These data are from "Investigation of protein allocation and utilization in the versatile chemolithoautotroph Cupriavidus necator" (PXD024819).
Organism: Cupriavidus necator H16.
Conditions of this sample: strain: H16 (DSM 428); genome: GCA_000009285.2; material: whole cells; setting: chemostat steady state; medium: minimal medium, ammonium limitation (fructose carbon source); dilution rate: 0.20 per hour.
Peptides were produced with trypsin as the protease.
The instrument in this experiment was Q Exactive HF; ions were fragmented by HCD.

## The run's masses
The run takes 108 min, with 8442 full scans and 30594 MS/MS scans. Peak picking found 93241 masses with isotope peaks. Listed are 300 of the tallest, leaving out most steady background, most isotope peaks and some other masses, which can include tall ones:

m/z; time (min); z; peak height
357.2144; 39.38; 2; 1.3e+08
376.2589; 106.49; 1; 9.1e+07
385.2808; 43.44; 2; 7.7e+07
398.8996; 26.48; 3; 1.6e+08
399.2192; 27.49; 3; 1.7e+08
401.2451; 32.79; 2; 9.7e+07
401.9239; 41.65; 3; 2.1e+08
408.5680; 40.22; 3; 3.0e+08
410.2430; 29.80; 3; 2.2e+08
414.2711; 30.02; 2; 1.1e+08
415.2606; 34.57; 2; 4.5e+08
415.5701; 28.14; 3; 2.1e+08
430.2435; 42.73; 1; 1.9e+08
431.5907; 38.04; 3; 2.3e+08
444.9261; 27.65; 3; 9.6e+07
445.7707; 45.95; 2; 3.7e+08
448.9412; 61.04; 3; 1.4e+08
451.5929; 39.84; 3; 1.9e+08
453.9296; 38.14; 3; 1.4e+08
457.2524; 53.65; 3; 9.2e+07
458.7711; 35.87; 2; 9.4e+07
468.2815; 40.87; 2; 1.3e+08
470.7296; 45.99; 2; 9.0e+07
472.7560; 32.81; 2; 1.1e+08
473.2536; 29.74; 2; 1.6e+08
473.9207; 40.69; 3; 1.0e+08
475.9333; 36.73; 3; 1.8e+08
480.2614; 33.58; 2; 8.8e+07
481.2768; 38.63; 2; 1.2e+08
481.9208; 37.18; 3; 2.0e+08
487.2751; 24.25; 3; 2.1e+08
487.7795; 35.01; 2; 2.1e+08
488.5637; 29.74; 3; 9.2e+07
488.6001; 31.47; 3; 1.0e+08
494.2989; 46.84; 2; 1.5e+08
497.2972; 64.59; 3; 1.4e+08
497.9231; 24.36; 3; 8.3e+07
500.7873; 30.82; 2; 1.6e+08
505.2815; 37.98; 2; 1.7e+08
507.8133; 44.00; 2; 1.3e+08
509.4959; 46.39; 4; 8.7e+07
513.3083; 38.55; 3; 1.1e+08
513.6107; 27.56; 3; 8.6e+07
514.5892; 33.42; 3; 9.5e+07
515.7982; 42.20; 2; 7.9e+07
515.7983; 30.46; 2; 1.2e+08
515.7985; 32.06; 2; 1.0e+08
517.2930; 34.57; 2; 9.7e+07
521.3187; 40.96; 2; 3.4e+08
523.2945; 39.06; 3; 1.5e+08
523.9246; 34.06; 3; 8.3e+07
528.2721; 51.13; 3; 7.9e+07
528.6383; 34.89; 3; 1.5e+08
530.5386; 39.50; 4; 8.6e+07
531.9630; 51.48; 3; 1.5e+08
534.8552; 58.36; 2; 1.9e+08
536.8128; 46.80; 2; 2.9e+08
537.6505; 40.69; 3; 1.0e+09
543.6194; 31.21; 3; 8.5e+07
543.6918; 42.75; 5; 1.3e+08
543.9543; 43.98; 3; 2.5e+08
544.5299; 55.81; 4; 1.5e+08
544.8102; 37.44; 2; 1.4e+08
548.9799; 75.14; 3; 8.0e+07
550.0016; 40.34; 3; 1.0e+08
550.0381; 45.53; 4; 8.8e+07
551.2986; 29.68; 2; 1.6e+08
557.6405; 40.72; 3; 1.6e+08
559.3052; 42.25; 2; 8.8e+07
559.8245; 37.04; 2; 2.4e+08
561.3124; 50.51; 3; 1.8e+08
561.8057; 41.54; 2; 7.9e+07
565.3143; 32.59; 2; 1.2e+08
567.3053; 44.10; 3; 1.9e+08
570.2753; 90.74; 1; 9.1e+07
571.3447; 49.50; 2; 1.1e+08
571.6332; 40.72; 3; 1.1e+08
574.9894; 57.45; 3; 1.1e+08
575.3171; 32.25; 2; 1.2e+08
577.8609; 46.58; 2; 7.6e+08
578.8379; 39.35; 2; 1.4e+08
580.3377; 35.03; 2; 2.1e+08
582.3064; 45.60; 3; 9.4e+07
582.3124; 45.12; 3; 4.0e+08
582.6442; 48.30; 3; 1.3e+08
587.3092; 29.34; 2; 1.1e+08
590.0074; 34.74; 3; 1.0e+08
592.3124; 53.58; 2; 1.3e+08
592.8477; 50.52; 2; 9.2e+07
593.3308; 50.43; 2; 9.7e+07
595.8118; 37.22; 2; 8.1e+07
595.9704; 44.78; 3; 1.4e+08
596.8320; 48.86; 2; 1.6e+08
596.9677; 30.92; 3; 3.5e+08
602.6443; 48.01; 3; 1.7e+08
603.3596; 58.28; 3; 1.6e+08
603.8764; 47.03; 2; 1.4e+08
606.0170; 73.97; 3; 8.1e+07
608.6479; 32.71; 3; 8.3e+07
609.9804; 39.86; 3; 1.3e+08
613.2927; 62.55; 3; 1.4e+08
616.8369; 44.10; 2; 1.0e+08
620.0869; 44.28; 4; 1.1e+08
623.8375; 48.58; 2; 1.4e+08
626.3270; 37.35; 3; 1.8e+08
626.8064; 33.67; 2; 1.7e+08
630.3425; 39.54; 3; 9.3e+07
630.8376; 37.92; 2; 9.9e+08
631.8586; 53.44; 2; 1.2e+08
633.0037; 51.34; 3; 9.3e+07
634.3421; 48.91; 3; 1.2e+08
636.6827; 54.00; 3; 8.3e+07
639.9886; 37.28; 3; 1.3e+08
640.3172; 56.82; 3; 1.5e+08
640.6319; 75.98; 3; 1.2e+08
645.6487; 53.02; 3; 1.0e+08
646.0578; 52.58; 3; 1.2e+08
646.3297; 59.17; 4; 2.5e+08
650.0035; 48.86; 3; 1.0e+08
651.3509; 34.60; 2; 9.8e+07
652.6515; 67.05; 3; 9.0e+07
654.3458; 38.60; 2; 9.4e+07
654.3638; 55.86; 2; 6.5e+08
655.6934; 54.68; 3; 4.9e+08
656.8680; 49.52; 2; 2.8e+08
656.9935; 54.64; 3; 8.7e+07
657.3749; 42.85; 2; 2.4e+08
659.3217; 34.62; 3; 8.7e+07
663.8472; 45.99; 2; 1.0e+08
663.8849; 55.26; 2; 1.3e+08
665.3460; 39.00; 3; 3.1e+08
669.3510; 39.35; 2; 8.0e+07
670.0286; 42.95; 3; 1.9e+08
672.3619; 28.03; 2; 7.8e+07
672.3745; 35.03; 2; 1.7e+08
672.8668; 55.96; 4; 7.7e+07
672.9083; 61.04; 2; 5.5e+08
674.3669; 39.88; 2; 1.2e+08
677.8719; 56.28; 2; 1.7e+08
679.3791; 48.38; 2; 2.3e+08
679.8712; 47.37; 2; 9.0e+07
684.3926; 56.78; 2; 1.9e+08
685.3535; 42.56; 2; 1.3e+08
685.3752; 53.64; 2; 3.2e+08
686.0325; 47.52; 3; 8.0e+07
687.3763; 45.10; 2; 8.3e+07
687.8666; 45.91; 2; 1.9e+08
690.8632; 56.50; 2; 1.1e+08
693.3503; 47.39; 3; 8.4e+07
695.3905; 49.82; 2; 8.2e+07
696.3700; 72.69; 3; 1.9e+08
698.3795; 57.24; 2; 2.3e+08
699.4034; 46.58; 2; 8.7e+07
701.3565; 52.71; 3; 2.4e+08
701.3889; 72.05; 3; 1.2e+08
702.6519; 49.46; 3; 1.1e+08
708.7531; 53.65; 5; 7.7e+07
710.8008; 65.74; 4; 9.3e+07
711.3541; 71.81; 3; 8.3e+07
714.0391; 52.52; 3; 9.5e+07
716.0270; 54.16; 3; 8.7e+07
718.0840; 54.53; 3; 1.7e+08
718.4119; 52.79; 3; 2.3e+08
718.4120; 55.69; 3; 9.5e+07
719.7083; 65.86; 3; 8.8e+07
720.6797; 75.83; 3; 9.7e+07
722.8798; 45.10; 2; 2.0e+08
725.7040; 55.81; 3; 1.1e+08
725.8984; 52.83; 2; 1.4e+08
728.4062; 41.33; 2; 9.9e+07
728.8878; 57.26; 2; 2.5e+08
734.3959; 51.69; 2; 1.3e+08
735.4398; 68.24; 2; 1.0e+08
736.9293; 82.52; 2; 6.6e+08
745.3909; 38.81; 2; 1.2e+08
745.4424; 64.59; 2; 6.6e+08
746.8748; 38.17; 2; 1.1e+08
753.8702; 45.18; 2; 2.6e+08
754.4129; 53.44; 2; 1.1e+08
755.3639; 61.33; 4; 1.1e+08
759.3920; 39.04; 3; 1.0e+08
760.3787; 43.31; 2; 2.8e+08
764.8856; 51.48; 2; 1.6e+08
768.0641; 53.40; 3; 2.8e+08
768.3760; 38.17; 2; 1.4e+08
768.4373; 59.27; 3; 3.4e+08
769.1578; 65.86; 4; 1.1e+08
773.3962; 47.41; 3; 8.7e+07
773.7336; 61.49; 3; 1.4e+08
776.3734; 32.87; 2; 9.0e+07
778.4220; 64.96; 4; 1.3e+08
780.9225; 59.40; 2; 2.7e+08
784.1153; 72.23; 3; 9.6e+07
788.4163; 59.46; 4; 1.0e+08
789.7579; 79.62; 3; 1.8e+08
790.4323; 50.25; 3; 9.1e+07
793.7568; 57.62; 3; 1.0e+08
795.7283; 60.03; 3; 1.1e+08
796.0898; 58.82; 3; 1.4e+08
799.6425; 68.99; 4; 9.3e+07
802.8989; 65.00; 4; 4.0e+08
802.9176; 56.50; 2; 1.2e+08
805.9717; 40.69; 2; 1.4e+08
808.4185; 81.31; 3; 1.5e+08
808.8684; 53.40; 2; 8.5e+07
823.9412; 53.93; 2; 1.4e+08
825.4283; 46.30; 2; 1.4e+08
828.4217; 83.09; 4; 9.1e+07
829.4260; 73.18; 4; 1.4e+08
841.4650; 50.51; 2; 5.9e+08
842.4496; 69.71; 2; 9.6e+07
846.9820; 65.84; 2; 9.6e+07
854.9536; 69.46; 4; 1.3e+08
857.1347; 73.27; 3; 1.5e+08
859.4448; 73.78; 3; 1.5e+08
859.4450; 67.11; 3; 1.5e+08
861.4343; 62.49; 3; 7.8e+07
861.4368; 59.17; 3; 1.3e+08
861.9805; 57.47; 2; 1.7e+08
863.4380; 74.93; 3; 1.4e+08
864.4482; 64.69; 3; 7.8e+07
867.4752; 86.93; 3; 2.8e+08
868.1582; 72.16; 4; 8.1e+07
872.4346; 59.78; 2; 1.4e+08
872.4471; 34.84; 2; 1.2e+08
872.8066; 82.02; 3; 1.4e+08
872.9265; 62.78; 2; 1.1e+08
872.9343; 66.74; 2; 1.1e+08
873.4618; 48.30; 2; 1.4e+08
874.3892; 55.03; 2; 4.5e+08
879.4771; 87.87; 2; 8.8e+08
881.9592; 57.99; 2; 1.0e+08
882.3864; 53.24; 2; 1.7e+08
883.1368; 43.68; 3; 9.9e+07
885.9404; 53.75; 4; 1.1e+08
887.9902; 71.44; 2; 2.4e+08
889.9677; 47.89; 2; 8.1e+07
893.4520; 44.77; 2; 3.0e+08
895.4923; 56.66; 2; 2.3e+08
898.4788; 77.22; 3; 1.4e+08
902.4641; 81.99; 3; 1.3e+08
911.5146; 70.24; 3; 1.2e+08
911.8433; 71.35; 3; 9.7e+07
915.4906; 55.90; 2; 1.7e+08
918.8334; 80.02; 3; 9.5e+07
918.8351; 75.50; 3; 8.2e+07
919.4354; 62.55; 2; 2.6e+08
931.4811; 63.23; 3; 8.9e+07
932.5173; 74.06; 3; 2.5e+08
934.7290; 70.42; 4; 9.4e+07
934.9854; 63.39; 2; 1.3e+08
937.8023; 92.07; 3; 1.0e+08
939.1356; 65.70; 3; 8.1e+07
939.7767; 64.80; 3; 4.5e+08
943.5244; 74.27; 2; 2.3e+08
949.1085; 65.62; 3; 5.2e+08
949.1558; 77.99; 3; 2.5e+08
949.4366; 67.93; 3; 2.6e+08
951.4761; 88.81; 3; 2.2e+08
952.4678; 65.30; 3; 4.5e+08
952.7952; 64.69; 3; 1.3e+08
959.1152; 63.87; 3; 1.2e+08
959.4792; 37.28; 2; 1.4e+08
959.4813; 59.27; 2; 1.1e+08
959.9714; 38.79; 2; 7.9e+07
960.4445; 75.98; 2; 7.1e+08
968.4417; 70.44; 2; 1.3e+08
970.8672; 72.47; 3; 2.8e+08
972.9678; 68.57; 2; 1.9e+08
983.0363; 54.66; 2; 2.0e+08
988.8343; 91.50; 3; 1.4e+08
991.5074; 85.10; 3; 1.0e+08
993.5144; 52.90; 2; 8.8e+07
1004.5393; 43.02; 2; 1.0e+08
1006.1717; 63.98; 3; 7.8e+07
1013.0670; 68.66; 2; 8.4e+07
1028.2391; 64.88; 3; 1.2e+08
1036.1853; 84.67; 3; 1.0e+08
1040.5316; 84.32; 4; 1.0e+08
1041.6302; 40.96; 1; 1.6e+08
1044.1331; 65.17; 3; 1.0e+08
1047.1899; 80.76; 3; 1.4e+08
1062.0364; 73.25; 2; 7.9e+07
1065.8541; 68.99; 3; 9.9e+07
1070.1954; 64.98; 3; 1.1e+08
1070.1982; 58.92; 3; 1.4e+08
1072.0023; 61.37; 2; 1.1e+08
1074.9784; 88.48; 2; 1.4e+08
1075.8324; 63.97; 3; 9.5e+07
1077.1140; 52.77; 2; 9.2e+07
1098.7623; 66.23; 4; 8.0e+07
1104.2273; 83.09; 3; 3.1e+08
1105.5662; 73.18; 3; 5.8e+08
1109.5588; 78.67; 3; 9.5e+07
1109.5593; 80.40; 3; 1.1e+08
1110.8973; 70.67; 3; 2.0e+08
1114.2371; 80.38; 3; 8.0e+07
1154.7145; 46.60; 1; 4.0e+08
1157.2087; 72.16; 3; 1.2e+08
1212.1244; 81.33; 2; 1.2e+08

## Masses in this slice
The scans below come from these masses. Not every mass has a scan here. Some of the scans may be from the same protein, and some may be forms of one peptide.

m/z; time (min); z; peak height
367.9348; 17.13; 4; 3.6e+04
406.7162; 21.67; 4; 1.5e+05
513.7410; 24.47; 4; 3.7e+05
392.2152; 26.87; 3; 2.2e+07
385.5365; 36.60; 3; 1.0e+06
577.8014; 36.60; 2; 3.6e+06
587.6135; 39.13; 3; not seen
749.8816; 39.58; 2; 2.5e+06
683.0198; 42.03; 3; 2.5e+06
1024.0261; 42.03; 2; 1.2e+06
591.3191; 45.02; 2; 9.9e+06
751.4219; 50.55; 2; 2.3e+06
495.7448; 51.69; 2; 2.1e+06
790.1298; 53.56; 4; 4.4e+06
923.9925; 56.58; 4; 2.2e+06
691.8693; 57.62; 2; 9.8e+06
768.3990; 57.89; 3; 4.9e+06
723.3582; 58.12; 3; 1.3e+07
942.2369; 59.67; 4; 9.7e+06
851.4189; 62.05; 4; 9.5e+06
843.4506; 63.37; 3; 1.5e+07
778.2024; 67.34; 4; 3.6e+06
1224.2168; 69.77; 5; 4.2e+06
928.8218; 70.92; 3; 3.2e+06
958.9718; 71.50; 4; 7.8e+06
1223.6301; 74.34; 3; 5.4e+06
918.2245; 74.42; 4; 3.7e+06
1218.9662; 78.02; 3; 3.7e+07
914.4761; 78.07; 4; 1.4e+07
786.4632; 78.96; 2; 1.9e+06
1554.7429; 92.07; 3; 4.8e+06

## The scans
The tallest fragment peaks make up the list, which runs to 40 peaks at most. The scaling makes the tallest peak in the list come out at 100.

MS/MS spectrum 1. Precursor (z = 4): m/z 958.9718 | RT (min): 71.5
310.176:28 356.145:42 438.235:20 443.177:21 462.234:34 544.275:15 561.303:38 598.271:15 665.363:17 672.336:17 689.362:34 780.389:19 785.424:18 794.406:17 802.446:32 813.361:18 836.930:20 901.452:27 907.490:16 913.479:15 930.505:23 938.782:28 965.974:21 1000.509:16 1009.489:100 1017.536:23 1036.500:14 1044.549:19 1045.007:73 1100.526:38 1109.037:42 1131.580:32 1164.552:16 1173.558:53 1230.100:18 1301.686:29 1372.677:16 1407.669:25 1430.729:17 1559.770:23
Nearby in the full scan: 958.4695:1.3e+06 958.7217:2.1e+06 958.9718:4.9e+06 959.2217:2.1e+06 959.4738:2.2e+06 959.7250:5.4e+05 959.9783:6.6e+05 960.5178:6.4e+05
Shortlist:
- VTFNVQIQSPEELEQASEEIEEGLSHLENIQYK with an M+2 precursor - confident
What each peak is: 310.176 is y2; 356.145 is internal PEE; 438.235 is y3; 443.177 is internal SPEE; 462.234 is b4; 544.275 is b5-NH3; 561.303 is b5; 598.271 is internal PEELE; 665.363 is y5; 672.336 is b6-NH3; 689.362 is b6; 780.389 is y13²⁺; 785.424 is b7-NH3; 794.406 is y6; 802.446 is b7; 836.930 is y14²⁺; 901.452 is y15²⁺; 907.490 is y7; 913.479 is b8-NH3; 930.505 is b8; 938.782 is y24³⁺; 965.974 is y16²⁺; 1000.509 is b9-NH3; 1009.489 is y17²⁺; 1017.536 is b9; 1036.500 is y18-NH3²⁺; 1044.549 is y8; 1045.007 is y18²⁺; 1100.526 is y19-NH3²⁺; 1109.037 is y19²⁺; 1131.580 is y9; 1164.552 is y20-H2O²⁺; 1173.558 is y20²⁺; 1230.100 is y21²⁺; 1301.686 is y11; 1372.677 is b12; 1407.669 is y24²⁺; 1430.729 is y12; 1559.770 is y13

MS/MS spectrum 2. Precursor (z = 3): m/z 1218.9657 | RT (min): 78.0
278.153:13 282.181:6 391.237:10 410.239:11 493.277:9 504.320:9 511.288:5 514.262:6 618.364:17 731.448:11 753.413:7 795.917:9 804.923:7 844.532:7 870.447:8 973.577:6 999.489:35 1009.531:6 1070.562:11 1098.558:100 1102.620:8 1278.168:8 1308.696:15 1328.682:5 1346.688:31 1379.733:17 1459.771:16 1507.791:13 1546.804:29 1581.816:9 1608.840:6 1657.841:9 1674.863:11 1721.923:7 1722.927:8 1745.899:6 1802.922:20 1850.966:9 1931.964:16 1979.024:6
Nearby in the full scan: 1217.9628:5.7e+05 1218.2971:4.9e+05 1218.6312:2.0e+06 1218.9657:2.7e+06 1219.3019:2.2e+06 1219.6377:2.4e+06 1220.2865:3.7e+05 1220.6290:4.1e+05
Shortlist:
- LREDWGLEVPLAQTIEGAQSIEDEELLNLIMK with an M+2 precursor - confident
What each peak is: 278.153 is y2; 282.181 is internal PLA; 391.237 is y3; 410.239 is internal PLAQ; 504.320 is y4; 511.288 is internal PLAQT; 514.262 is b4; 618.364 is y5; 731.448 is y6; 795.917 is b14-H2O²⁺; 804.923 is b14²⁺; 844.532 is y7; 870.447 is b7; 973.577 is y8; 999.489 is b8; 1070.562 is a9; 1098.558 is b9; 1102.620 is y9; 1278.168 is y23²⁺; 1308.696 is b11; 1328.682 is y11-H2O; 1346.688 is y11; 1379.733 is b12; 1459.771 is y12; 1507.791 is b13; 1546.804 is y13; 1608.840 is b14; 1657.841 is y14-NH3; 1674.863 is y14; 1721.923 is b15; 1722.927 is b15 13C; 1745.899 is y15; 1802.922 is y16; 1850.966 is b16; 1931.964 is y17; 1979.024 is b18

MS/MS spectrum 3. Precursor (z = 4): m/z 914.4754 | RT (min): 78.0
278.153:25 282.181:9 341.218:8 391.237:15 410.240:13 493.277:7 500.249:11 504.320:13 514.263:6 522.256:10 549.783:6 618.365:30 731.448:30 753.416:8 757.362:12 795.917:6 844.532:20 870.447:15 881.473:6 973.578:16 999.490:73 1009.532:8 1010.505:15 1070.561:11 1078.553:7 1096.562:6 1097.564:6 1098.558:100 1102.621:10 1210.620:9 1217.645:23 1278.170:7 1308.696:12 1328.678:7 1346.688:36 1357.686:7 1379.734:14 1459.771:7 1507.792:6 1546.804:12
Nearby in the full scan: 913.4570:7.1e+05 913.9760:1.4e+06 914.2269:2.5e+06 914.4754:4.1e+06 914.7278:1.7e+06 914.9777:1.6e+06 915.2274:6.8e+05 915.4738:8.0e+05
Shortlist:
- LREDWGLEVPLAQTIEGAQSIEDEELLNLIMK with an M+2 precursor - confident
What each peak is: 278.153 is y2; 282.181 is internal PLA; 341.218 is internal LLN; 391.237 is y3; 410.240 is internal PLAQ; 500.249 is b8²⁺; 504.320 is y4; 514.263 is b4; 549.783 is b9²⁺; 618.365 is y5; 731.448 is y6; 757.362 is b6; 795.917 is b14-H2O²⁺; 844.532 is y7; 870.447 is b7; 973.578 is y8; 999.490 is b8; 1070.561 is a9; 1097.564 is b20²⁺; 1098.558 is b9; 1102.621 is y9; 1217.645 is y10; 1278.170 is y23²⁺; 1308.696 is b11; 1328.678 is y11-H2O; 1346.688 is y11; 1379.734 is b12; 1459.771 is y12; 1507.792 is b13; 1546.804 is y13

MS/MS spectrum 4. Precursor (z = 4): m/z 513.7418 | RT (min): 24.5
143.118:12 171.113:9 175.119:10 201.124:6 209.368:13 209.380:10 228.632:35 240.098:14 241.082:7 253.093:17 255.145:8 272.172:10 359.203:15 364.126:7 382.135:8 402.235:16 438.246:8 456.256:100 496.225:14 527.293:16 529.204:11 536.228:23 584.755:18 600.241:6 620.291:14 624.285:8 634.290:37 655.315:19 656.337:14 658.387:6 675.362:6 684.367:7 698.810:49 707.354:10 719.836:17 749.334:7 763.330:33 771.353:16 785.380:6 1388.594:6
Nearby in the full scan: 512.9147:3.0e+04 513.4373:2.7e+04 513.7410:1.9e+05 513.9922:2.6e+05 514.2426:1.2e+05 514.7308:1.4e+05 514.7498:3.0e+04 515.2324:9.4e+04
Shortlist:
- HDEFAEGREPVEEAPSPR - confident
What each peak is: 175.119 is y1; 228.632 is y4²⁺; 253.093 is b2; 255.145 is y2-NH3; 272.172 is y2; 359.203 is y3; 364.126 is b3-H2O; 382.135 is b3; 438.246 is y4-H2O; 456.256 is y4; 527.293 is y5; 529.204 is b4; 536.228 is b9²⁺; 584.755 is b10²⁺; 600.241 is b5; 634.290 is b11²⁺; 656.337 is y6; 698.810 is b12²⁺; 763.330 is b13²⁺; 785.380 is y7

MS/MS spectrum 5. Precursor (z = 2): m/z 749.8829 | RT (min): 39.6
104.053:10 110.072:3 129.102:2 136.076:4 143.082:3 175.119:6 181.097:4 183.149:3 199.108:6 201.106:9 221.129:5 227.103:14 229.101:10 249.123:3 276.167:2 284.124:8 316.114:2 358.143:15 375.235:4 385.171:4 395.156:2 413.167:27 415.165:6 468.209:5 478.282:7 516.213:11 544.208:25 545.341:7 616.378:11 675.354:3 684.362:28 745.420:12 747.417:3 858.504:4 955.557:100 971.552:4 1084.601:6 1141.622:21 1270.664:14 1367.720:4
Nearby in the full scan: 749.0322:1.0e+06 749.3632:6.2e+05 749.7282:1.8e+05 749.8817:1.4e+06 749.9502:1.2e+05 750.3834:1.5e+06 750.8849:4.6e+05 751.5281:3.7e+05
Shortlist:
- MPEGEPIEAGIVTR - confident
What each peak is: 104.053 is imm M; 175.119 is y1; 199.108 is internal PE-CO; 201.106 is a2; 227.103 is internal PE; 229.101 is b2; 276.167 is y2; 284.124 is internal PEG; 316.114 is internal EGE; 358.143 is b3; 375.235 is y3; 413.167 is internal PEGE; 415.165 is b4; 478.282 is y9²⁺; 516.213 is a5; 544.208 is b5; 545.341 is y5; 616.378 is y6; 675.354 is y13-H2O²⁺; 684.362 is y13²⁺; 745.420 is y7; 858.504 is y8; 955.557 is y9; 1084.601 is y10; 1141.622 is y11; 1270.664 is y12; 1367.720 is y13

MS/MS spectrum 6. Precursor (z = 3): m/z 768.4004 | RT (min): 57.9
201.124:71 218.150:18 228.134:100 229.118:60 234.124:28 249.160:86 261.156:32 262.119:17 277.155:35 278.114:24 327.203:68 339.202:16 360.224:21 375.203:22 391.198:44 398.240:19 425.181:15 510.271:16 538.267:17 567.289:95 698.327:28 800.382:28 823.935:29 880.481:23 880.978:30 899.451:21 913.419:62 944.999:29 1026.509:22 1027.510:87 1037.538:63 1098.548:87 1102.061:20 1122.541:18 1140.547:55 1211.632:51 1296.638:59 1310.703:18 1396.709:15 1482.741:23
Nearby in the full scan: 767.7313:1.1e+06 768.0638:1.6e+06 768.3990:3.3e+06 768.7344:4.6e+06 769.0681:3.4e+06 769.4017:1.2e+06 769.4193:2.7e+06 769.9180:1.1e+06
Shortlist:
- LYNFLGLSVGVNLSQMPHDAK - confident
What each peak is: 201.124 is y2-NH3; 218.150 is y2; 228.134 is internal NL; 234.124 is internal NF-CO; 249.160 is a2; 262.119 is internal NF; 277.155 is b2; 278.114 is internal YN; 327.203 is internal VNL; 375.203 is internal NFL; 391.198 is b3; 425.181 is internal YNF; 510.271 is a4; 538.267 is b4; 567.289 is y5; 698.327 is y6; 913.419 is y8; 1026.509 is y9; 1122.541 is y10-H2O; 1140.547 is y10; 1296.638 is y12; 1482.741 is y14

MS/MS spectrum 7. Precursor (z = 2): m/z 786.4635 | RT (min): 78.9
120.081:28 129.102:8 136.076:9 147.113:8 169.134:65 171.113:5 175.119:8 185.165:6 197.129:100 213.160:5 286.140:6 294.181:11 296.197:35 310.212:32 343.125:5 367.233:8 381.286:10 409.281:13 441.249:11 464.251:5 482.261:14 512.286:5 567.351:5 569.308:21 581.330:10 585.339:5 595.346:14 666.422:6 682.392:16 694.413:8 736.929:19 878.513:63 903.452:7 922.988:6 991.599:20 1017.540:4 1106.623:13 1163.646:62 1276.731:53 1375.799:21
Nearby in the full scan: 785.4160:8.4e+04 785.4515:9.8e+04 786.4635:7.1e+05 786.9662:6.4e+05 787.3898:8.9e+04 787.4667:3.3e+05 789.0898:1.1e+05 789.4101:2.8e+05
Shortlist:
- VPVLGDLPVIGAFFK - confident
What each peak is: 120.081 is imm F; 129.102 is y1-H2O; 147.113 is y1; 169.134 is a2; 171.113 is internal LG; 185.165 is internal VL-CO; 197.129 is b2; 213.160 is internal VL; 286.140 is internal LGD; 294.181 is y2; 296.197 is b3; 310.212 is internal PVL; 367.233 is internal PVLG; 381.286 is a4; 409.281 is b4; 441.249 is y3; 482.261 is internal PVLGD; 512.286 is y4; 569.308 is y5; 581.330 is b6; 585.339 is internal PVIGAF; 595.346 is internal PVLGDL; 666.422 is a7; 682.392 is y6; 694.413 is b7; 736.929 is y14²⁺; 878.513 is y8; 991.599 is y9; 1106.623 is y10; 1163.646 is y11; 1276.731 is y12; 1375.799 is y13

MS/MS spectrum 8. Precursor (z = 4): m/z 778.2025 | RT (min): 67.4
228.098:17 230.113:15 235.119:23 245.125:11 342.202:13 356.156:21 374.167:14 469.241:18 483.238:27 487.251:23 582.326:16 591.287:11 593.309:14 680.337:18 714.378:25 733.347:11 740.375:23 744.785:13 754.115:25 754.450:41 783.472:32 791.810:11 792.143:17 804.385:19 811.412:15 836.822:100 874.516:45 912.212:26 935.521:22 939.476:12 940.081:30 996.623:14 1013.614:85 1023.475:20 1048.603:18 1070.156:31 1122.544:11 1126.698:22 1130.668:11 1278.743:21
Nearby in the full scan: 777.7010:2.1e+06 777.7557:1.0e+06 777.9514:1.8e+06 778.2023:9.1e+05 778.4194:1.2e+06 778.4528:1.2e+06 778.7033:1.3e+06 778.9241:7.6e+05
Shortlist: unassigned

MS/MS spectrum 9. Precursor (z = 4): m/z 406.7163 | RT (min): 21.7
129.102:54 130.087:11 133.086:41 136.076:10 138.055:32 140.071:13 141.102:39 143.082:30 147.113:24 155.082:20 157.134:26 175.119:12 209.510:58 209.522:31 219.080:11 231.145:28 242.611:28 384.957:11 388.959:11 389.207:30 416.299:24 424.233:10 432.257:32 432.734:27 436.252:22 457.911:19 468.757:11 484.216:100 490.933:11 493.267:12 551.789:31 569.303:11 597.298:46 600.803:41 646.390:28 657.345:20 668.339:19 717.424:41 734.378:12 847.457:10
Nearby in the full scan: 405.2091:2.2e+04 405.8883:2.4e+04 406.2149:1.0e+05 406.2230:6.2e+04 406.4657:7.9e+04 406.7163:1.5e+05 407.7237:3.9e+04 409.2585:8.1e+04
Shortlist:
- APAAITDHLSADGTRK - fairly confident
What each peak is: 129.102 is y1-H2O; 130.087 is y1-NH3; 141.102 is a2; 147.113 is y1; 231.145 is y4²⁺; 388.959 is y15⁴⁺; 424.233 is y8²⁺; 600.803 is y11²⁺; 657.345 is y12²⁺; 734.378 is y7; 847.457 is y8

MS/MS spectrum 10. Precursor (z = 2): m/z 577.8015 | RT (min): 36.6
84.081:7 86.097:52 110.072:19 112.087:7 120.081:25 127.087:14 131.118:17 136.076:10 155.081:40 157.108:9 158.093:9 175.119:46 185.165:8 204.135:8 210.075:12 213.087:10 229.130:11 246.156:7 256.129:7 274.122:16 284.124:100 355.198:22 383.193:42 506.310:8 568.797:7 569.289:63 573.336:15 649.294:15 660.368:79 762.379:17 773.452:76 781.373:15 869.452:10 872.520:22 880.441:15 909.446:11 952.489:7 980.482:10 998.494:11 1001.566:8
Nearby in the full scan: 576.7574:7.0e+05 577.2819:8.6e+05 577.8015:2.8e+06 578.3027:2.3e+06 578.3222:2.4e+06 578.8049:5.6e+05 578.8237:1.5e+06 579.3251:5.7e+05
Shortlist:
- RESFELFAR - confident
What each peak is: 86.097 is imm L/I; 112.087 is imm R-NH3; 120.081 is imm F; 157.108 is y1-H2O; 158.093 is y1-NH3; 175.119 is y1; 229.130 is y2-NH3; 246.156 is y2; 506.310 is y4; 568.797 is parent-H2O²⁺; 569.289 is parent-NH3²⁺; 649.294 is b5; 762.379 is b6; 869.452 is y7; 909.446 is b7; 952.489 is a8; 980.482 is b8; 998.494 is y8

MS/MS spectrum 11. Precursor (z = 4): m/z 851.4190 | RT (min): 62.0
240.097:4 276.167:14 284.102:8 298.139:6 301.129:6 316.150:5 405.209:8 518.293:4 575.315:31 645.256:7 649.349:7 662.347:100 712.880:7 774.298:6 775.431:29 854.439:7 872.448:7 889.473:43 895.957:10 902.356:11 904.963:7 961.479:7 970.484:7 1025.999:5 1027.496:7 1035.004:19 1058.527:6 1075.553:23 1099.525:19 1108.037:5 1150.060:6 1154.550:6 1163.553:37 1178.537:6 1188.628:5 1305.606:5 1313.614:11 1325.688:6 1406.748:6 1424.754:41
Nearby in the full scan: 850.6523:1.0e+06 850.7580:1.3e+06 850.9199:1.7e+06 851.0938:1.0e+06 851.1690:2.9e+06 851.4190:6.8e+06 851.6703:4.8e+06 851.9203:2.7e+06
Shortlist:
- ESVLVELFRDHVPADTMEEQWNISGLETR with an M+2 precursor - confident
What each peak is: 276.167 is y2; 298.139 is b3-H2O; 301.129 is internal WN; 316.150 is b3; 405.209 is y3; 518.293 is y4; 575.315 is y5; 645.256 is internal PADTME; 662.347 is y6; 712.880 is b12²⁺; 775.431 is y7; 854.439 is b15²⁺; 872.448 is y8-NH3; 889.473 is y8; 895.957 is b16-H2O²⁺; 904.963 is b16²⁺; 961.479 is b17-H2O²⁺; 970.484 is b17²⁺; 1025.999 is b18-H2O²⁺; 1035.004 is b18²⁺; 1058.527 is y9-NH3; 1075.553 is y9; 1099.525 is b19²⁺; 1154.550 is b20-H2O²⁺; 1163.553 is b20²⁺; 1188.628 is b10; 1313.614 is b22²⁺; 1325.688 is b11; 1406.748 is b12-H2O; 1424.754 is b12

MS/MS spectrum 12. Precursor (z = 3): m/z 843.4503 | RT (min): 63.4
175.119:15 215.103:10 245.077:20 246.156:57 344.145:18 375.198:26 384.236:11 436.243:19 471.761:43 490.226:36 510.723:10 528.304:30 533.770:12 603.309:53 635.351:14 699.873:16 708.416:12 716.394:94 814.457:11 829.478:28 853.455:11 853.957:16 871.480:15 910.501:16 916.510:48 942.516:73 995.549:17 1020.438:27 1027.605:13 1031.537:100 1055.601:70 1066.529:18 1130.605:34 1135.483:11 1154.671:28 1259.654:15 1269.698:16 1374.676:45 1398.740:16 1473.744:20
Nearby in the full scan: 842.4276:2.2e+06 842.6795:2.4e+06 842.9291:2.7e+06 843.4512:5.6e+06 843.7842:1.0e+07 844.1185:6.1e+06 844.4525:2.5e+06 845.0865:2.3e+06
Shortlist:
- VQRPLNYAIVDEVDSILIDEAR - confident
What each peak is: 175.119 is y1; 215.103 is internal VD; 245.077 is internal DE; 246.156 is y2; 344.145 is internal VDE; 375.198 is y3; 384.236 is b3; 436.243 is b7²⁺; 471.761 is b8²⁺; 490.226 is y4; 528.304 is b9²⁺; 603.309 is y5; 635.351 is b11²⁺; 699.873 is b12²⁺; 708.416 is b6; 716.394 is y6; 829.478 is y7; 871.480 is b7; 916.510 is y8; 942.516 is b8; 1027.605 is a9; 1031.537 is y9; 1055.601 is b9; 1130.605 is y10; 1154.671 is b10; 1259.654 is y11; 1269.698 is b11; 1374.676 is y12; 1398.740 is b12; 1473.744 is y13

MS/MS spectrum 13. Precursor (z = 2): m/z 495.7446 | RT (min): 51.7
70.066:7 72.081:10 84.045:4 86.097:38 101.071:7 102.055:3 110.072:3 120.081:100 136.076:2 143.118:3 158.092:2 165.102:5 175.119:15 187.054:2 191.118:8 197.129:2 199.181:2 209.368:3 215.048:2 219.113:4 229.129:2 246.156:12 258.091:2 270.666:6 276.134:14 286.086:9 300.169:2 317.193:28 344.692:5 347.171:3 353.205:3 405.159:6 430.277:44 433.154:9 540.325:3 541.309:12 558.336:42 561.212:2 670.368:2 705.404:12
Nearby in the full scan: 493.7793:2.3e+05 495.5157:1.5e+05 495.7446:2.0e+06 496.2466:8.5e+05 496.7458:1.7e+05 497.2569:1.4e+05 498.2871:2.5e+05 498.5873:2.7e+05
Shortlist:
- C[Pyro-carbamidomethyl]AAFQLAAR - leaning
What each peak is: 84.045 is imm Q-NH3; 86.097 is imm L/I; 101.071 is imm Q; 120.081 is imm F; 158.092 is y1-NH3; 175.119 is y1; 187.054 is a2; 191.118 is internal AF-CO; 215.048 is b2; 219.113 is internal AF; 229.129 is y2-NH3; 246.156 is y2; 258.091 is a3; 276.134 is internal FQ; 286.086 is b3; 300.169 is y3-NH3; 317.193 is y3; 344.692 is y6-NH3²⁺; 347.171 is internal AFQ; 353.205 is y6²⁺; 405.159 is a4; 430.277 is y4; 433.154 is b4; 541.309 is y5-NH3; 558.336 is y5; 561.212 is b5; 705.404 is y6

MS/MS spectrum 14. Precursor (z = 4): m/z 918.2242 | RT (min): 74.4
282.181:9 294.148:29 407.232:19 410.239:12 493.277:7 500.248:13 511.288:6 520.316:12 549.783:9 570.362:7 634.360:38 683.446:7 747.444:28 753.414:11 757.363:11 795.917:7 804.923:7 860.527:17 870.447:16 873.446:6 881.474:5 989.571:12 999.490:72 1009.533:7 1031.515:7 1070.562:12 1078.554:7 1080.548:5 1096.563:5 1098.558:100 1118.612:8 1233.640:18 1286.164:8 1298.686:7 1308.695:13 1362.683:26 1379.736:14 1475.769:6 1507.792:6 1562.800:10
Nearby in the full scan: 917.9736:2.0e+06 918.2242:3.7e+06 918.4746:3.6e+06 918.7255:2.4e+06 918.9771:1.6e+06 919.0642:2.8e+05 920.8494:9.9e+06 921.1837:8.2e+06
Shortlist:
- LREDWGLEVPLAQTIEGAQSIEDEELLNLIM[Oxidation]K with an M+1 precursor - confident
What each peak is: 282.181 is internal PLA; 294.148 is y2; 407.232 is y3; 410.239 is internal PLAQ; 500.248 is b8²⁺; 511.288 is internal PLAQT; 520.316 is y4; 549.783 is b9²⁺; 570.362 is y5-CH4SO; 634.360 is y5; 683.446 is y6-CH4SO; 747.444 is y6; 757.363 is b6; 795.917 is b14-H2O²⁺; 804.923 is b14²⁺; 860.527 is y7; 870.447 is b7; 989.571 is y8; 999.490 is b8; 1070.562 is a9; 1080.548 is b9-H2O; 1098.558 is b9; 1118.612 is y9; 1233.640 is y10; 1286.164 is y23²⁺; 1298.686 is y11-CH4SO; 1308.695 is b11; 1362.683 is y11; 1379.736 is b12; 1475.769 is y12; 1507.792 is b13; 1562.800 is y13

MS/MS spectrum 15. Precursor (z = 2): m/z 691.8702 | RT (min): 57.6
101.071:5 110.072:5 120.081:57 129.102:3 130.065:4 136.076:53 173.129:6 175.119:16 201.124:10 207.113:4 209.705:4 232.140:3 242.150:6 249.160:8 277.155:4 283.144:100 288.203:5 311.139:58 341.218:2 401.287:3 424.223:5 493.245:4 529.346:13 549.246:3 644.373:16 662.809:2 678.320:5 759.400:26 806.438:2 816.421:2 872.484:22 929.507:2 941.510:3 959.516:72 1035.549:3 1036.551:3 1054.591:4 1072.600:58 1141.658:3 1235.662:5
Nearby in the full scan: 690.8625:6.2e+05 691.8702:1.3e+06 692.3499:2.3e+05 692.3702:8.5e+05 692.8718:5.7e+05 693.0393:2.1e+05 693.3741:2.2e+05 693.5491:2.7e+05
Shortlist:
- FYLSLDDQLLR - confident
What each peak is: 101.071 is imm Q; 120.081 is imm F; 136.076 is imm Y; 173.129 is internal LS-CO; 175.119 is y1; 201.124 is internal LS; 242.150 is internal QL; 249.160 is internal YL-CO; 277.155 is internal YL; 283.144 is a2; 288.203 is y2; 311.139 is b2; 401.287 is y3; 424.223 is b3; 493.245 is b4-H2O; 529.346 is y4; 644.373 is y5; 759.400 is y6; 872.484 is y7; 941.510 is y8-H2O; 959.516 is y8; 1054.591 is y9-H2O; 1072.600 is y9; 1235.662 is y10

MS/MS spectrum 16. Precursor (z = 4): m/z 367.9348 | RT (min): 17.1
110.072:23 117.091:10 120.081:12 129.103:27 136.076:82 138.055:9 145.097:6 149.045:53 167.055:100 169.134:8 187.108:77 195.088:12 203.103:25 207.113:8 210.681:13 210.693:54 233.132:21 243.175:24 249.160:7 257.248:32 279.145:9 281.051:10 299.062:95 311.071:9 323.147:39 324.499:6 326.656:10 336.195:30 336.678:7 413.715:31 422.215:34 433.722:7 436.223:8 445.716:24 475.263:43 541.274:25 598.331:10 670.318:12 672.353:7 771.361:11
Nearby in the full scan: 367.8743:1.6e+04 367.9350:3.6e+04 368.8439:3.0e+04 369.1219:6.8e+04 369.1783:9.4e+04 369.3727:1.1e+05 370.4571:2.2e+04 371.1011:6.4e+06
Shortlist:
- GHQVYLTEAGHEK - confident
What each peak is: 110.072 is imm H; 129.103 is y1-H2O; 136.076 is imm Y; 195.088 is b2; 207.113 is y3²⁺; 323.147 is b3; 326.656 is y6-H2O²⁺; 422.215 is b4; 433.722 is y8-H2O²⁺; 541.274 is y5; 670.318 is y6; 771.361 is y7

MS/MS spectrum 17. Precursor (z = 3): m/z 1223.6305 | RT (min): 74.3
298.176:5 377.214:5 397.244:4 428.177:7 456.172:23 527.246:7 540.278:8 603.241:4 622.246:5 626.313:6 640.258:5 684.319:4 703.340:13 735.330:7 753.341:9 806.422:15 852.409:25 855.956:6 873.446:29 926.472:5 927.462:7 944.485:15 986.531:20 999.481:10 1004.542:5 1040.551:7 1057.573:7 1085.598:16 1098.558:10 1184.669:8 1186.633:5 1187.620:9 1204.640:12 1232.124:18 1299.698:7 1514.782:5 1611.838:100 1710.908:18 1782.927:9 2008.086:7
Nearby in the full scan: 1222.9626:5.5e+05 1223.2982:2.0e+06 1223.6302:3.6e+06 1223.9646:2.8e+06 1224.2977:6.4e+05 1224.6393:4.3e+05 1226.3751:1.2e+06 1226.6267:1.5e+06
Shortlist:
- LREDWGLEVPLAQTIEGAQSIEDEELLNLIM[Oxidation]K - tentative
What each peak is: 999.481 is b8; 1098.558 is b9

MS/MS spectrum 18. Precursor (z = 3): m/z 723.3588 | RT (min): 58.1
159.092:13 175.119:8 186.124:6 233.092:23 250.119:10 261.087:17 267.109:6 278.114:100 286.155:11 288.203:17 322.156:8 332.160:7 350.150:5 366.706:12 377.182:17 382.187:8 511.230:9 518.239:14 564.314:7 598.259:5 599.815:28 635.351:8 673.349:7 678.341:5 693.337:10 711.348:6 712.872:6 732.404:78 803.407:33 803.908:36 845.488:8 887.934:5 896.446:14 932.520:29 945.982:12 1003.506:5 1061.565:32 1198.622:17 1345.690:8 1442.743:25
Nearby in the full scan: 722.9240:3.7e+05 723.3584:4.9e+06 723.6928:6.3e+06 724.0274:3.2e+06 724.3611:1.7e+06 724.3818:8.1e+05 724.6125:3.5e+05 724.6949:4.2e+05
Shortlist:
- YNVWYPFHESIPAFELR - confident
What each peak is: 159.092 is imm W; 175.119 is y1; 250.119 is a2; 261.087 is b2-NH3; 267.109 is internal HE; 278.114 is b2; 286.155 is internal VW; 288.203 is y2; 322.156 is internal WY-CO; 350.150 is internal WY; 366.706 is y6²⁺; 377.182 is b3; 382.187 is internal PFH; 511.230 is internal PFHE; 564.314 is y4; 598.259 is internal PFHES; 599.815 is y10²⁺; 635.351 is y5; 673.349 is y11²⁺; 711.348 is internal PFHESI; 712.872 is y12-H2O²⁺; 732.404 is y6; 803.407 is y13²⁺; 803.908 is y13²⁺ 13C; 845.488 is y7; 887.934 is y14-NH3²⁺; 896.446 is y14²⁺; 932.520 is y8; 945.982 is y15²⁺; 1061.565 is y9; 1198.622 is y10; 1345.690 is y11; 1442.743 is y12

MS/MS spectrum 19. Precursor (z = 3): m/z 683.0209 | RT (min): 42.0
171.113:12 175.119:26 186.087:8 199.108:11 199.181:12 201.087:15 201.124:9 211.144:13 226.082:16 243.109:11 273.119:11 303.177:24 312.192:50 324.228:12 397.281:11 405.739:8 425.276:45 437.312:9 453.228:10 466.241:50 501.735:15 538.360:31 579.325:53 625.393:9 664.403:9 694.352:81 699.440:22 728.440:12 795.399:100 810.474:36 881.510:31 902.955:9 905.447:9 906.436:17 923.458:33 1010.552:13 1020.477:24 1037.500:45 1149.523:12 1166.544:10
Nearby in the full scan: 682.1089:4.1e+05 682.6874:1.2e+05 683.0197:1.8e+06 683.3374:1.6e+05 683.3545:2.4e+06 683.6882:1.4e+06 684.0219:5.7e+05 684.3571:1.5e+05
Shortlist:
- TPLIISGQAENQTDLYQR - confident
What each peak is: 171.113 is a2; 175.119 is y1; 186.087 is internal GQ; 199.108 is b2; 201.087 is internal AE; 201.124 is internal IS; 211.144 is internal PL; 243.109 is internal NQ; 273.119 is internal SGQ; 303.177 is y2; 312.192 is b3; 324.228 is internal PLI; 397.281 is a4; 425.276 is b4; 437.312 is internal PLII; 453.228 is y7-H2O²⁺; 466.241 is y3; 538.360 is b5; 579.325 is y4; 625.393 is b6; 664.403 is b7-H2O; 694.352 is y5; 795.399 is y6; 810.474 is b8; 881.510 is b9; 905.447 is y7-H2O; 906.436 is y7-NH3; 923.458 is y7; 1010.552 is b10; 1020.477 is y8-NH3; 1037.500 is y8; 1149.523 is y9-NH3; 1166.544 is y9

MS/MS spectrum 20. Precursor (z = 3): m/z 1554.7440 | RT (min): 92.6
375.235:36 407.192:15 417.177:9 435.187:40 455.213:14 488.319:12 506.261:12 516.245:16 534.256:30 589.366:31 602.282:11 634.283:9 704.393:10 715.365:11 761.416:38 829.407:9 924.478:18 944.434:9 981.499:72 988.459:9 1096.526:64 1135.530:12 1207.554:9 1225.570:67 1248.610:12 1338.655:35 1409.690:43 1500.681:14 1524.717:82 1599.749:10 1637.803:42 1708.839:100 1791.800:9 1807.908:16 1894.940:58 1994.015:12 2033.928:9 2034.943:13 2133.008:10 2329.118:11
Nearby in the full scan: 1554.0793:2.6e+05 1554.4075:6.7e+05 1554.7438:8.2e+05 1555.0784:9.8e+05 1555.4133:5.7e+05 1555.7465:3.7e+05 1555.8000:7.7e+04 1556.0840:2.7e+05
Shortlist:
- N[Deamidated]LFPDDSTTLRDDFWWIGGNYEVLPALTLTLAYYYQNM[Oxidation]K with an M+1 precursor - doubtful
- VSALC[Carbamidomethyl]LGTM[Oxidation]MFGDQTDEAEAARIVASARDHGVNFIDTADVYTK - doubtful
- VSALC[Carbamidomethyl]LGTM[Oxidation]MFADQTDEAEAGRIVASARDHGVNFIDTADVYTK - doubtful
- NLFPDDSTTLRDDFWWIGGN[Deamidated]YEVLPALTLTLAYYYQNM[Oxidation]K with an M+1 precursor - doubtful
What each peak is, taking the likeliest candidate: 1524.717 is y12; 1637.803 is y13; 1708.839 is y14

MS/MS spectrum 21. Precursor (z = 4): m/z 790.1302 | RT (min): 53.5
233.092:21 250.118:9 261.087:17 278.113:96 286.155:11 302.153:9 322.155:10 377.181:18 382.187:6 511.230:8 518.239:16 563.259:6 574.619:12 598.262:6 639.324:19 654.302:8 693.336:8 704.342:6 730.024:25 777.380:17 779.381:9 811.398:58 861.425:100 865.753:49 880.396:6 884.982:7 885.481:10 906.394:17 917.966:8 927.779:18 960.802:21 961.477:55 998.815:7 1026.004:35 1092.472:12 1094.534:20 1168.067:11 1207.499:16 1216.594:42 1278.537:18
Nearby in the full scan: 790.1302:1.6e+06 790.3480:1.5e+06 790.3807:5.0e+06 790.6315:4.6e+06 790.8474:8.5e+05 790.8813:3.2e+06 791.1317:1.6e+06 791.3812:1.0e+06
Relative to scan 18, the neutral mass is about 989.44 Da heavier. Shared peaks include scan 18's b2 and b3. Shifted by that mass, divided by the ion's charge: that scan's y6²⁺ to 861.425 (y14²⁺ here), y10²⁺ to 1094.534 (y18²⁺ here), y11²⁺ to 1168.067 (y19²⁺ here).
Shortlist:
- YNVWYPFHESIPAFELRQPEGYVC[Carbamidomethyl]R - confident
What each peak is: 250.118 is a2; 261.087 is b2-NH3; 278.113 is b2; 286.155 is internal VW; 377.181 is b3; 382.187 is internal PFH; 511.230 is internal PFHE; 563.259 is b4; 574.619 is y14³⁺; 598.262 is internal PFHES; 639.324 is y10²⁺; 654.302 is y5; 730.024 is y18³⁺; 777.380 is y12²⁺; 811.398 is y20³⁺; 861.425 is y14²⁺; 865.753 is y21³⁺; 880.396 is y7; 917.966 is y15²⁺; 927.779 is y22³⁺; 960.802 is y23³⁺; 961.477 is y16²⁺; 998.815 is y24³⁺; 1026.004 is y17²⁺; 1094.534 is y18²⁺; 1168.067 is y19²⁺; 1216.594 is y20²⁺

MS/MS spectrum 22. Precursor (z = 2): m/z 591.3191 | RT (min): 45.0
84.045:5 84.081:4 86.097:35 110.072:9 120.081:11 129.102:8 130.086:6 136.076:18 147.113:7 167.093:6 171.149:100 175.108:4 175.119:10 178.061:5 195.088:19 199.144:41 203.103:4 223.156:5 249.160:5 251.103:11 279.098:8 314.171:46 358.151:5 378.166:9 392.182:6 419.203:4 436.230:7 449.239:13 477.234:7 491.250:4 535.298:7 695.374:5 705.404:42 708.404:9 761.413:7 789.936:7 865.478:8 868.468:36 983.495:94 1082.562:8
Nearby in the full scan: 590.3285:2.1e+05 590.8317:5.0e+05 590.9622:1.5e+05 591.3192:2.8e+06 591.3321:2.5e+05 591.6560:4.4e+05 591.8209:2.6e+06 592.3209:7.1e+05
Shortlist:
- VVDYIGVNFR - confident
What each peak is: 86.097 is imm L/I; 120.081 is imm F; 136.076 is imm Y; 171.149 is a2; 175.119 is y1; 199.144 is b2; 251.103 is internal DY-CO; 279.098 is internal DY; 314.171 is b3; 378.166 is internal VDY; 392.182 is internal DYI; 419.203 is y3-NH3; 436.230 is y3; 449.239 is a4; 477.234 is b4; 491.250 is internal VDYI; 535.298 is y4; 705.404 is y6; 868.468 is y7; 983.495 is y8; 1082.562 is y9

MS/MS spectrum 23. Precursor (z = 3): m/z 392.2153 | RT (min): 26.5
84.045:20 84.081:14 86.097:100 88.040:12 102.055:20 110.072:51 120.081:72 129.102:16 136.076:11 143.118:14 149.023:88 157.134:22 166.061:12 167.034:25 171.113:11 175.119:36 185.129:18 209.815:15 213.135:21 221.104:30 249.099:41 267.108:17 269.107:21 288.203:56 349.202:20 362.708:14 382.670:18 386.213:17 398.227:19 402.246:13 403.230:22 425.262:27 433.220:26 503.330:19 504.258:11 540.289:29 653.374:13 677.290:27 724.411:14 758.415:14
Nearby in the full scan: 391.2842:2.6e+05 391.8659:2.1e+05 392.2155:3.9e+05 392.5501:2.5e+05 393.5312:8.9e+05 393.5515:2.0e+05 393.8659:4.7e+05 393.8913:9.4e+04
Shortlist:
- EHLAALDHLR - confident
What each peak is: 84.045 is imm E-H2O; 86.097 is imm L/I; 88.040 is imm D; 102.055 is a1; 110.072 is imm H; 157.134 is internal LA-CO; 175.119 is y1; 185.129 is internal LA; 213.135 is y3²⁺; 249.099 is b2-H2O; 267.108 is b2; 288.203 is y2; 349.202 is y9³⁺; 362.708 is y6²⁺; 386.213 is parent-H2O³⁺; 398.227 is y7²⁺; 425.262 is y3; 433.220 is b4-H2O; 504.258 is b5-H2O; 540.289 is y4; 653.374 is y5; 724.411 is y6

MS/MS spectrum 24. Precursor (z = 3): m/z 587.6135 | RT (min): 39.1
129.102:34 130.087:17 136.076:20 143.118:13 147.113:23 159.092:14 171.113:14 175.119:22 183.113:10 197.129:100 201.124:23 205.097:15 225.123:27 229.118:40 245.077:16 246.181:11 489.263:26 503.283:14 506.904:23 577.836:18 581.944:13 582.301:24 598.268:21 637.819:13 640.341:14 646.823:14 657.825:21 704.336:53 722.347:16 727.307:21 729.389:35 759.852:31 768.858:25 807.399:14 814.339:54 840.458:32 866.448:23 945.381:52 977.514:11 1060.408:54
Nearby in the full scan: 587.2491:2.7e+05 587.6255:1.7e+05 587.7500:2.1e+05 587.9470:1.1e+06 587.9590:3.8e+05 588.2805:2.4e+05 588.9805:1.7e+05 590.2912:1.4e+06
Shortlist:
- [Gln->pyro-Glu]-QLEDEWHSLHEQVK - confident
What each peak is: 129.102 is y1-H2O; 130.087 is y1-NH3; 147.113 is y1; 159.092 is imm W; 183.113 is internal SL-H2O; 197.129 is a2; 201.124 is internal SL; 225.123 is b2; 245.077 is internal ED; 246.181 is y2; 489.263 is y8²⁺; 503.283 is y4; 582.301 is y9²⁺; 637.819 is y10-H2O²⁺; 640.341 is y5; 646.823 is y10²⁺; 704.336 is y11²⁺; 759.852 is y12-H2O²⁺; 768.858 is y12²⁺; 840.458 is y7; 977.514 is y8

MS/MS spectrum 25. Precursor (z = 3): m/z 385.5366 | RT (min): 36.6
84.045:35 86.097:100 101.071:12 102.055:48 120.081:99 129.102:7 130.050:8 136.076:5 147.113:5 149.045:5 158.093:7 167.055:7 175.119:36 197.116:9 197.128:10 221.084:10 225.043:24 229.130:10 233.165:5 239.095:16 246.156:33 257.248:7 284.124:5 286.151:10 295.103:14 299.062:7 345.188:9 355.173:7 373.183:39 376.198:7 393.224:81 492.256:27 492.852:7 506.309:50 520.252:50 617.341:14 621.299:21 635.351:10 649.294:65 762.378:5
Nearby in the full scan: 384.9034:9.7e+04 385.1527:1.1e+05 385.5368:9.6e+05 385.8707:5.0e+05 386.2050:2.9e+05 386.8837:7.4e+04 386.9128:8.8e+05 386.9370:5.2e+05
Same neutral mass as scan 10, at another charge and at about the same time. The peaks in common include scan 10's b5, b6, y1, y2 and y4.
Shortlist:
- RESFELFAR - confident
What each peak is: 84.045 is imm E-H2O; 86.097 is imm L/I; 102.055 is imm E; 120.081 is imm F; 158.093 is y1-NH3; 175.119 is y1; 197.116 is y3²⁺; 229.130 is y2-NH3; 246.156 is y2; 286.151 is b2; 345.188 is a3; 355.173 is b3-H2O; 373.183 is b3; 376.198 is y3-NH3; 393.224 is y3; 492.256 is a4; 506.309 is y4; 520.252 is b4; 617.341 is y5-H2O; 621.299 is a5; 635.351 is y5; 649.294 is b5; 762.378 is b6

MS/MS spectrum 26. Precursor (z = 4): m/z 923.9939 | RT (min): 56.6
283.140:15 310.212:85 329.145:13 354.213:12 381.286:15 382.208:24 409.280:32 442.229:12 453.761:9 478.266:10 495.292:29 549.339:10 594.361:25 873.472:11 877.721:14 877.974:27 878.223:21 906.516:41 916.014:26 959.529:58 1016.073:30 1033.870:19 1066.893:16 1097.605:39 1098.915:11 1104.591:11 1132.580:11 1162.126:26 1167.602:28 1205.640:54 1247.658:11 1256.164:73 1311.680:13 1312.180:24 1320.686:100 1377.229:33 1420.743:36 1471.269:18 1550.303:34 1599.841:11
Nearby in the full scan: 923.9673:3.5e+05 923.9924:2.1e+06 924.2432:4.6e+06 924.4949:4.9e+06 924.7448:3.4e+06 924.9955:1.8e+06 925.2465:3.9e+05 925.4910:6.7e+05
Shortlist:
- GQPVLVGTTSIETSEYLSGLLDREQLPHQVLNAK - confident
What each peak is: 283.140 is b3; 310.212 is internal PVL; 354.213 is a4; 382.208 is b4; 409.280 is internal PVLV; 453.761 is y8²⁺; 495.292 is b5; 594.361 is b6; 877.721 is y32⁴⁺; 877.974 is y32⁴⁺ 13C; 878.223 is y32⁴⁺ 13C2; 906.516 is y8; 916.014 is y16²⁺; 959.529 is y17²⁺; 1016.073 is y18²⁺; 1033.870 is y28³⁺; 1066.893 is y29³⁺; 1097.605 is y19²⁺; 1104.591 is y30³⁺; 1162.126 is y20²⁺; 1205.640 is y21²⁺; 1247.658 is y22-NH3²⁺; 1256.164 is y22²⁺; 1311.680 is y23-H2O²⁺; 1312.180 is y23-NH3²⁺; 1320.686 is y23²⁺; 1377.229 is y24²⁺; 1420.743 is y25²⁺; 1471.269 is y26²⁺; 1550.303 is y28²⁺; 1599.841 is y29²⁺

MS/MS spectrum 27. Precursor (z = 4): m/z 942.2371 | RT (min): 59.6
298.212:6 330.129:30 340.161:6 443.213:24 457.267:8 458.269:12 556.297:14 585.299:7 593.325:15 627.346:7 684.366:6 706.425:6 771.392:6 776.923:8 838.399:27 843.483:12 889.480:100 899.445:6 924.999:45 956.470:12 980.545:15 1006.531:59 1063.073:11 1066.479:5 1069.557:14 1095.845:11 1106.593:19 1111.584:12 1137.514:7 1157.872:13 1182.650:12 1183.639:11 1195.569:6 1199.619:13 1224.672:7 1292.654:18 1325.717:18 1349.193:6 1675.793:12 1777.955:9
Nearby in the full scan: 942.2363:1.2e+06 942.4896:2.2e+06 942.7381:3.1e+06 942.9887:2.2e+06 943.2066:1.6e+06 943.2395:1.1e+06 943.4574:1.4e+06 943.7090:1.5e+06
Shortlist:
- AEEILSQQGLIGEGESLYAPQNITLMHHLYAALR - confident
What each peak is: 330.129 is b3; 340.161 is internal PQN; 443.213 is b4; 556.297 is b5; 593.325 is y15³⁺; 706.425 is y6; 771.392 is b7; 776.923 is y13²⁺; 843.483 is y7; 889.480 is y15²⁺; 899.445 is b8; 924.999 is y16²⁺; 956.470 is b9; 980.545 is y8; 1006.531 is y17²⁺; 1063.073 is y18²⁺; 1069.557 is b10; 1106.593 is y19²⁺; 1111.584 is y9; 1199.619 is y21²⁺; 1224.672 is y10; 1292.654 is y23²⁺; 1325.717 is y11; 1349.193 is y24²⁺; 1777.955 is y15

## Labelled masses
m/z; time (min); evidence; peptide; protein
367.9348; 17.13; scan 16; GHQVYLTEAGHEK; secA
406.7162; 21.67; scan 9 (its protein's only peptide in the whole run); APAAITDHLSADGTRK; rlmN (rests on one peptide)
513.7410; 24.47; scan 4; HDEFAEGREPVEEAPSPR; secA
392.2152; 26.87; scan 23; EHLAALDHLR; secA
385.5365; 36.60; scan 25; RESFELFAR; secA
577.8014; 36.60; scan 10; RESFELFAR; secA
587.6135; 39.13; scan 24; [Gln->pyro-Glu]-QLEDEWHSLHEQVK; secA
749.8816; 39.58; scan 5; MPEGEPIEAGIVTR; secA
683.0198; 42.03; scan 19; TPLIISGQAENQTDLYQR; secA
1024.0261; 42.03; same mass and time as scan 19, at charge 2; TPLIISGQAENQTDLYQR; secA
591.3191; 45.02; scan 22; VVDYIGVNFR; PHG367
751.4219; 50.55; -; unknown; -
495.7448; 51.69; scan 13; C[Pyro-carbamidomethyl]AAFQLAAR (uncertain); PHG367, if the peptide is right
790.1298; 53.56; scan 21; YNVWYPFHESIPAFELRQPEGYVC[Carbamidomethyl]R; PHG367
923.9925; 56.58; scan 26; GQPVLVGTTSIETSEYLSGLLDREQLPHQVLNAK; secA
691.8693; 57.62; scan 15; FYLSLDDQLLR; secA
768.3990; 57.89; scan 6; LYNFLGLSVGVNLSQMPHDAK; secA
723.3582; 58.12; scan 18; YNVWYPFHESIPAFELR; PHG367
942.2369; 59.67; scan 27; AEEILSQQGLIGEGESLYAPQNITLMHHLYAALR; secA
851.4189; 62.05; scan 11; ESVLVELFRDHVPADTMEEQWNISGLETR with an M+2 precursor; secA
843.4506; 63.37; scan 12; VQRPLNYAIVDEVDSILIDEAR; secA
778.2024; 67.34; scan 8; unknown; -
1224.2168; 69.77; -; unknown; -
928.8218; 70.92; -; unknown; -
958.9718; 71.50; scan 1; VTFNVQIQSPEELEQASEEIEEGLSHLENIQYK with an M+2 precursor; secA
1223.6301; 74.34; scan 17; LREDWGLEVPLAQTIEGAQSIEDEELLNLIM[Oxidation]K (uncertain); secA, if the peptide is right
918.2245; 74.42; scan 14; LREDWGLEVPLAQTIEGAQSIEDEELLNLIM[Oxidation]K with an M+1 precursor; secA
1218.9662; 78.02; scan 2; LREDWGLEVPLAQTIEGAQSIEDEELLNLIMK with an M+2 precursor; secA
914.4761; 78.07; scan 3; LREDWGLEVPLAQTIEGAQSIEDEELLNLIMK with an M+2 precursor; secA
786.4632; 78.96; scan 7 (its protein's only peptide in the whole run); VPVLGDLPVIGAFFK; cpaC2 (rests on one peptide)
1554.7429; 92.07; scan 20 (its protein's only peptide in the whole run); N[Deamidated]LFPDDSTTLRDDFWWIGGNYEVLPALTLTLAYYYQNM[Oxidation]K with an M+1 precursor (only a guess); Outer membrane protein (A0A1K0JC27), if the peptide is right (rests on one peptide)

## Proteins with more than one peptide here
- Scans 1, 2, 3, 4, 5, 6, 10, 11, 12, 14, 15, 16, 19, 23, 24, 25, 26 and 27: 15 peptides of Protein translocase subunit SecA (secA, Q0K6N3). These scans cover residues 146-166, 199-238, 272-318, 452-485, 546-559, 596-606, 622-635, 691-751, 787-796, 815-823 and 835-885 of its 925 residues. Scan 17 may belong here too.
- Scans 18, 21 and 22: 3 peptides of Uncharacterized protein (PHG367, Q7WWX5). These scans cover residues 36-45 and 100-124 of its 168 residues. Scan 13 may belong here too.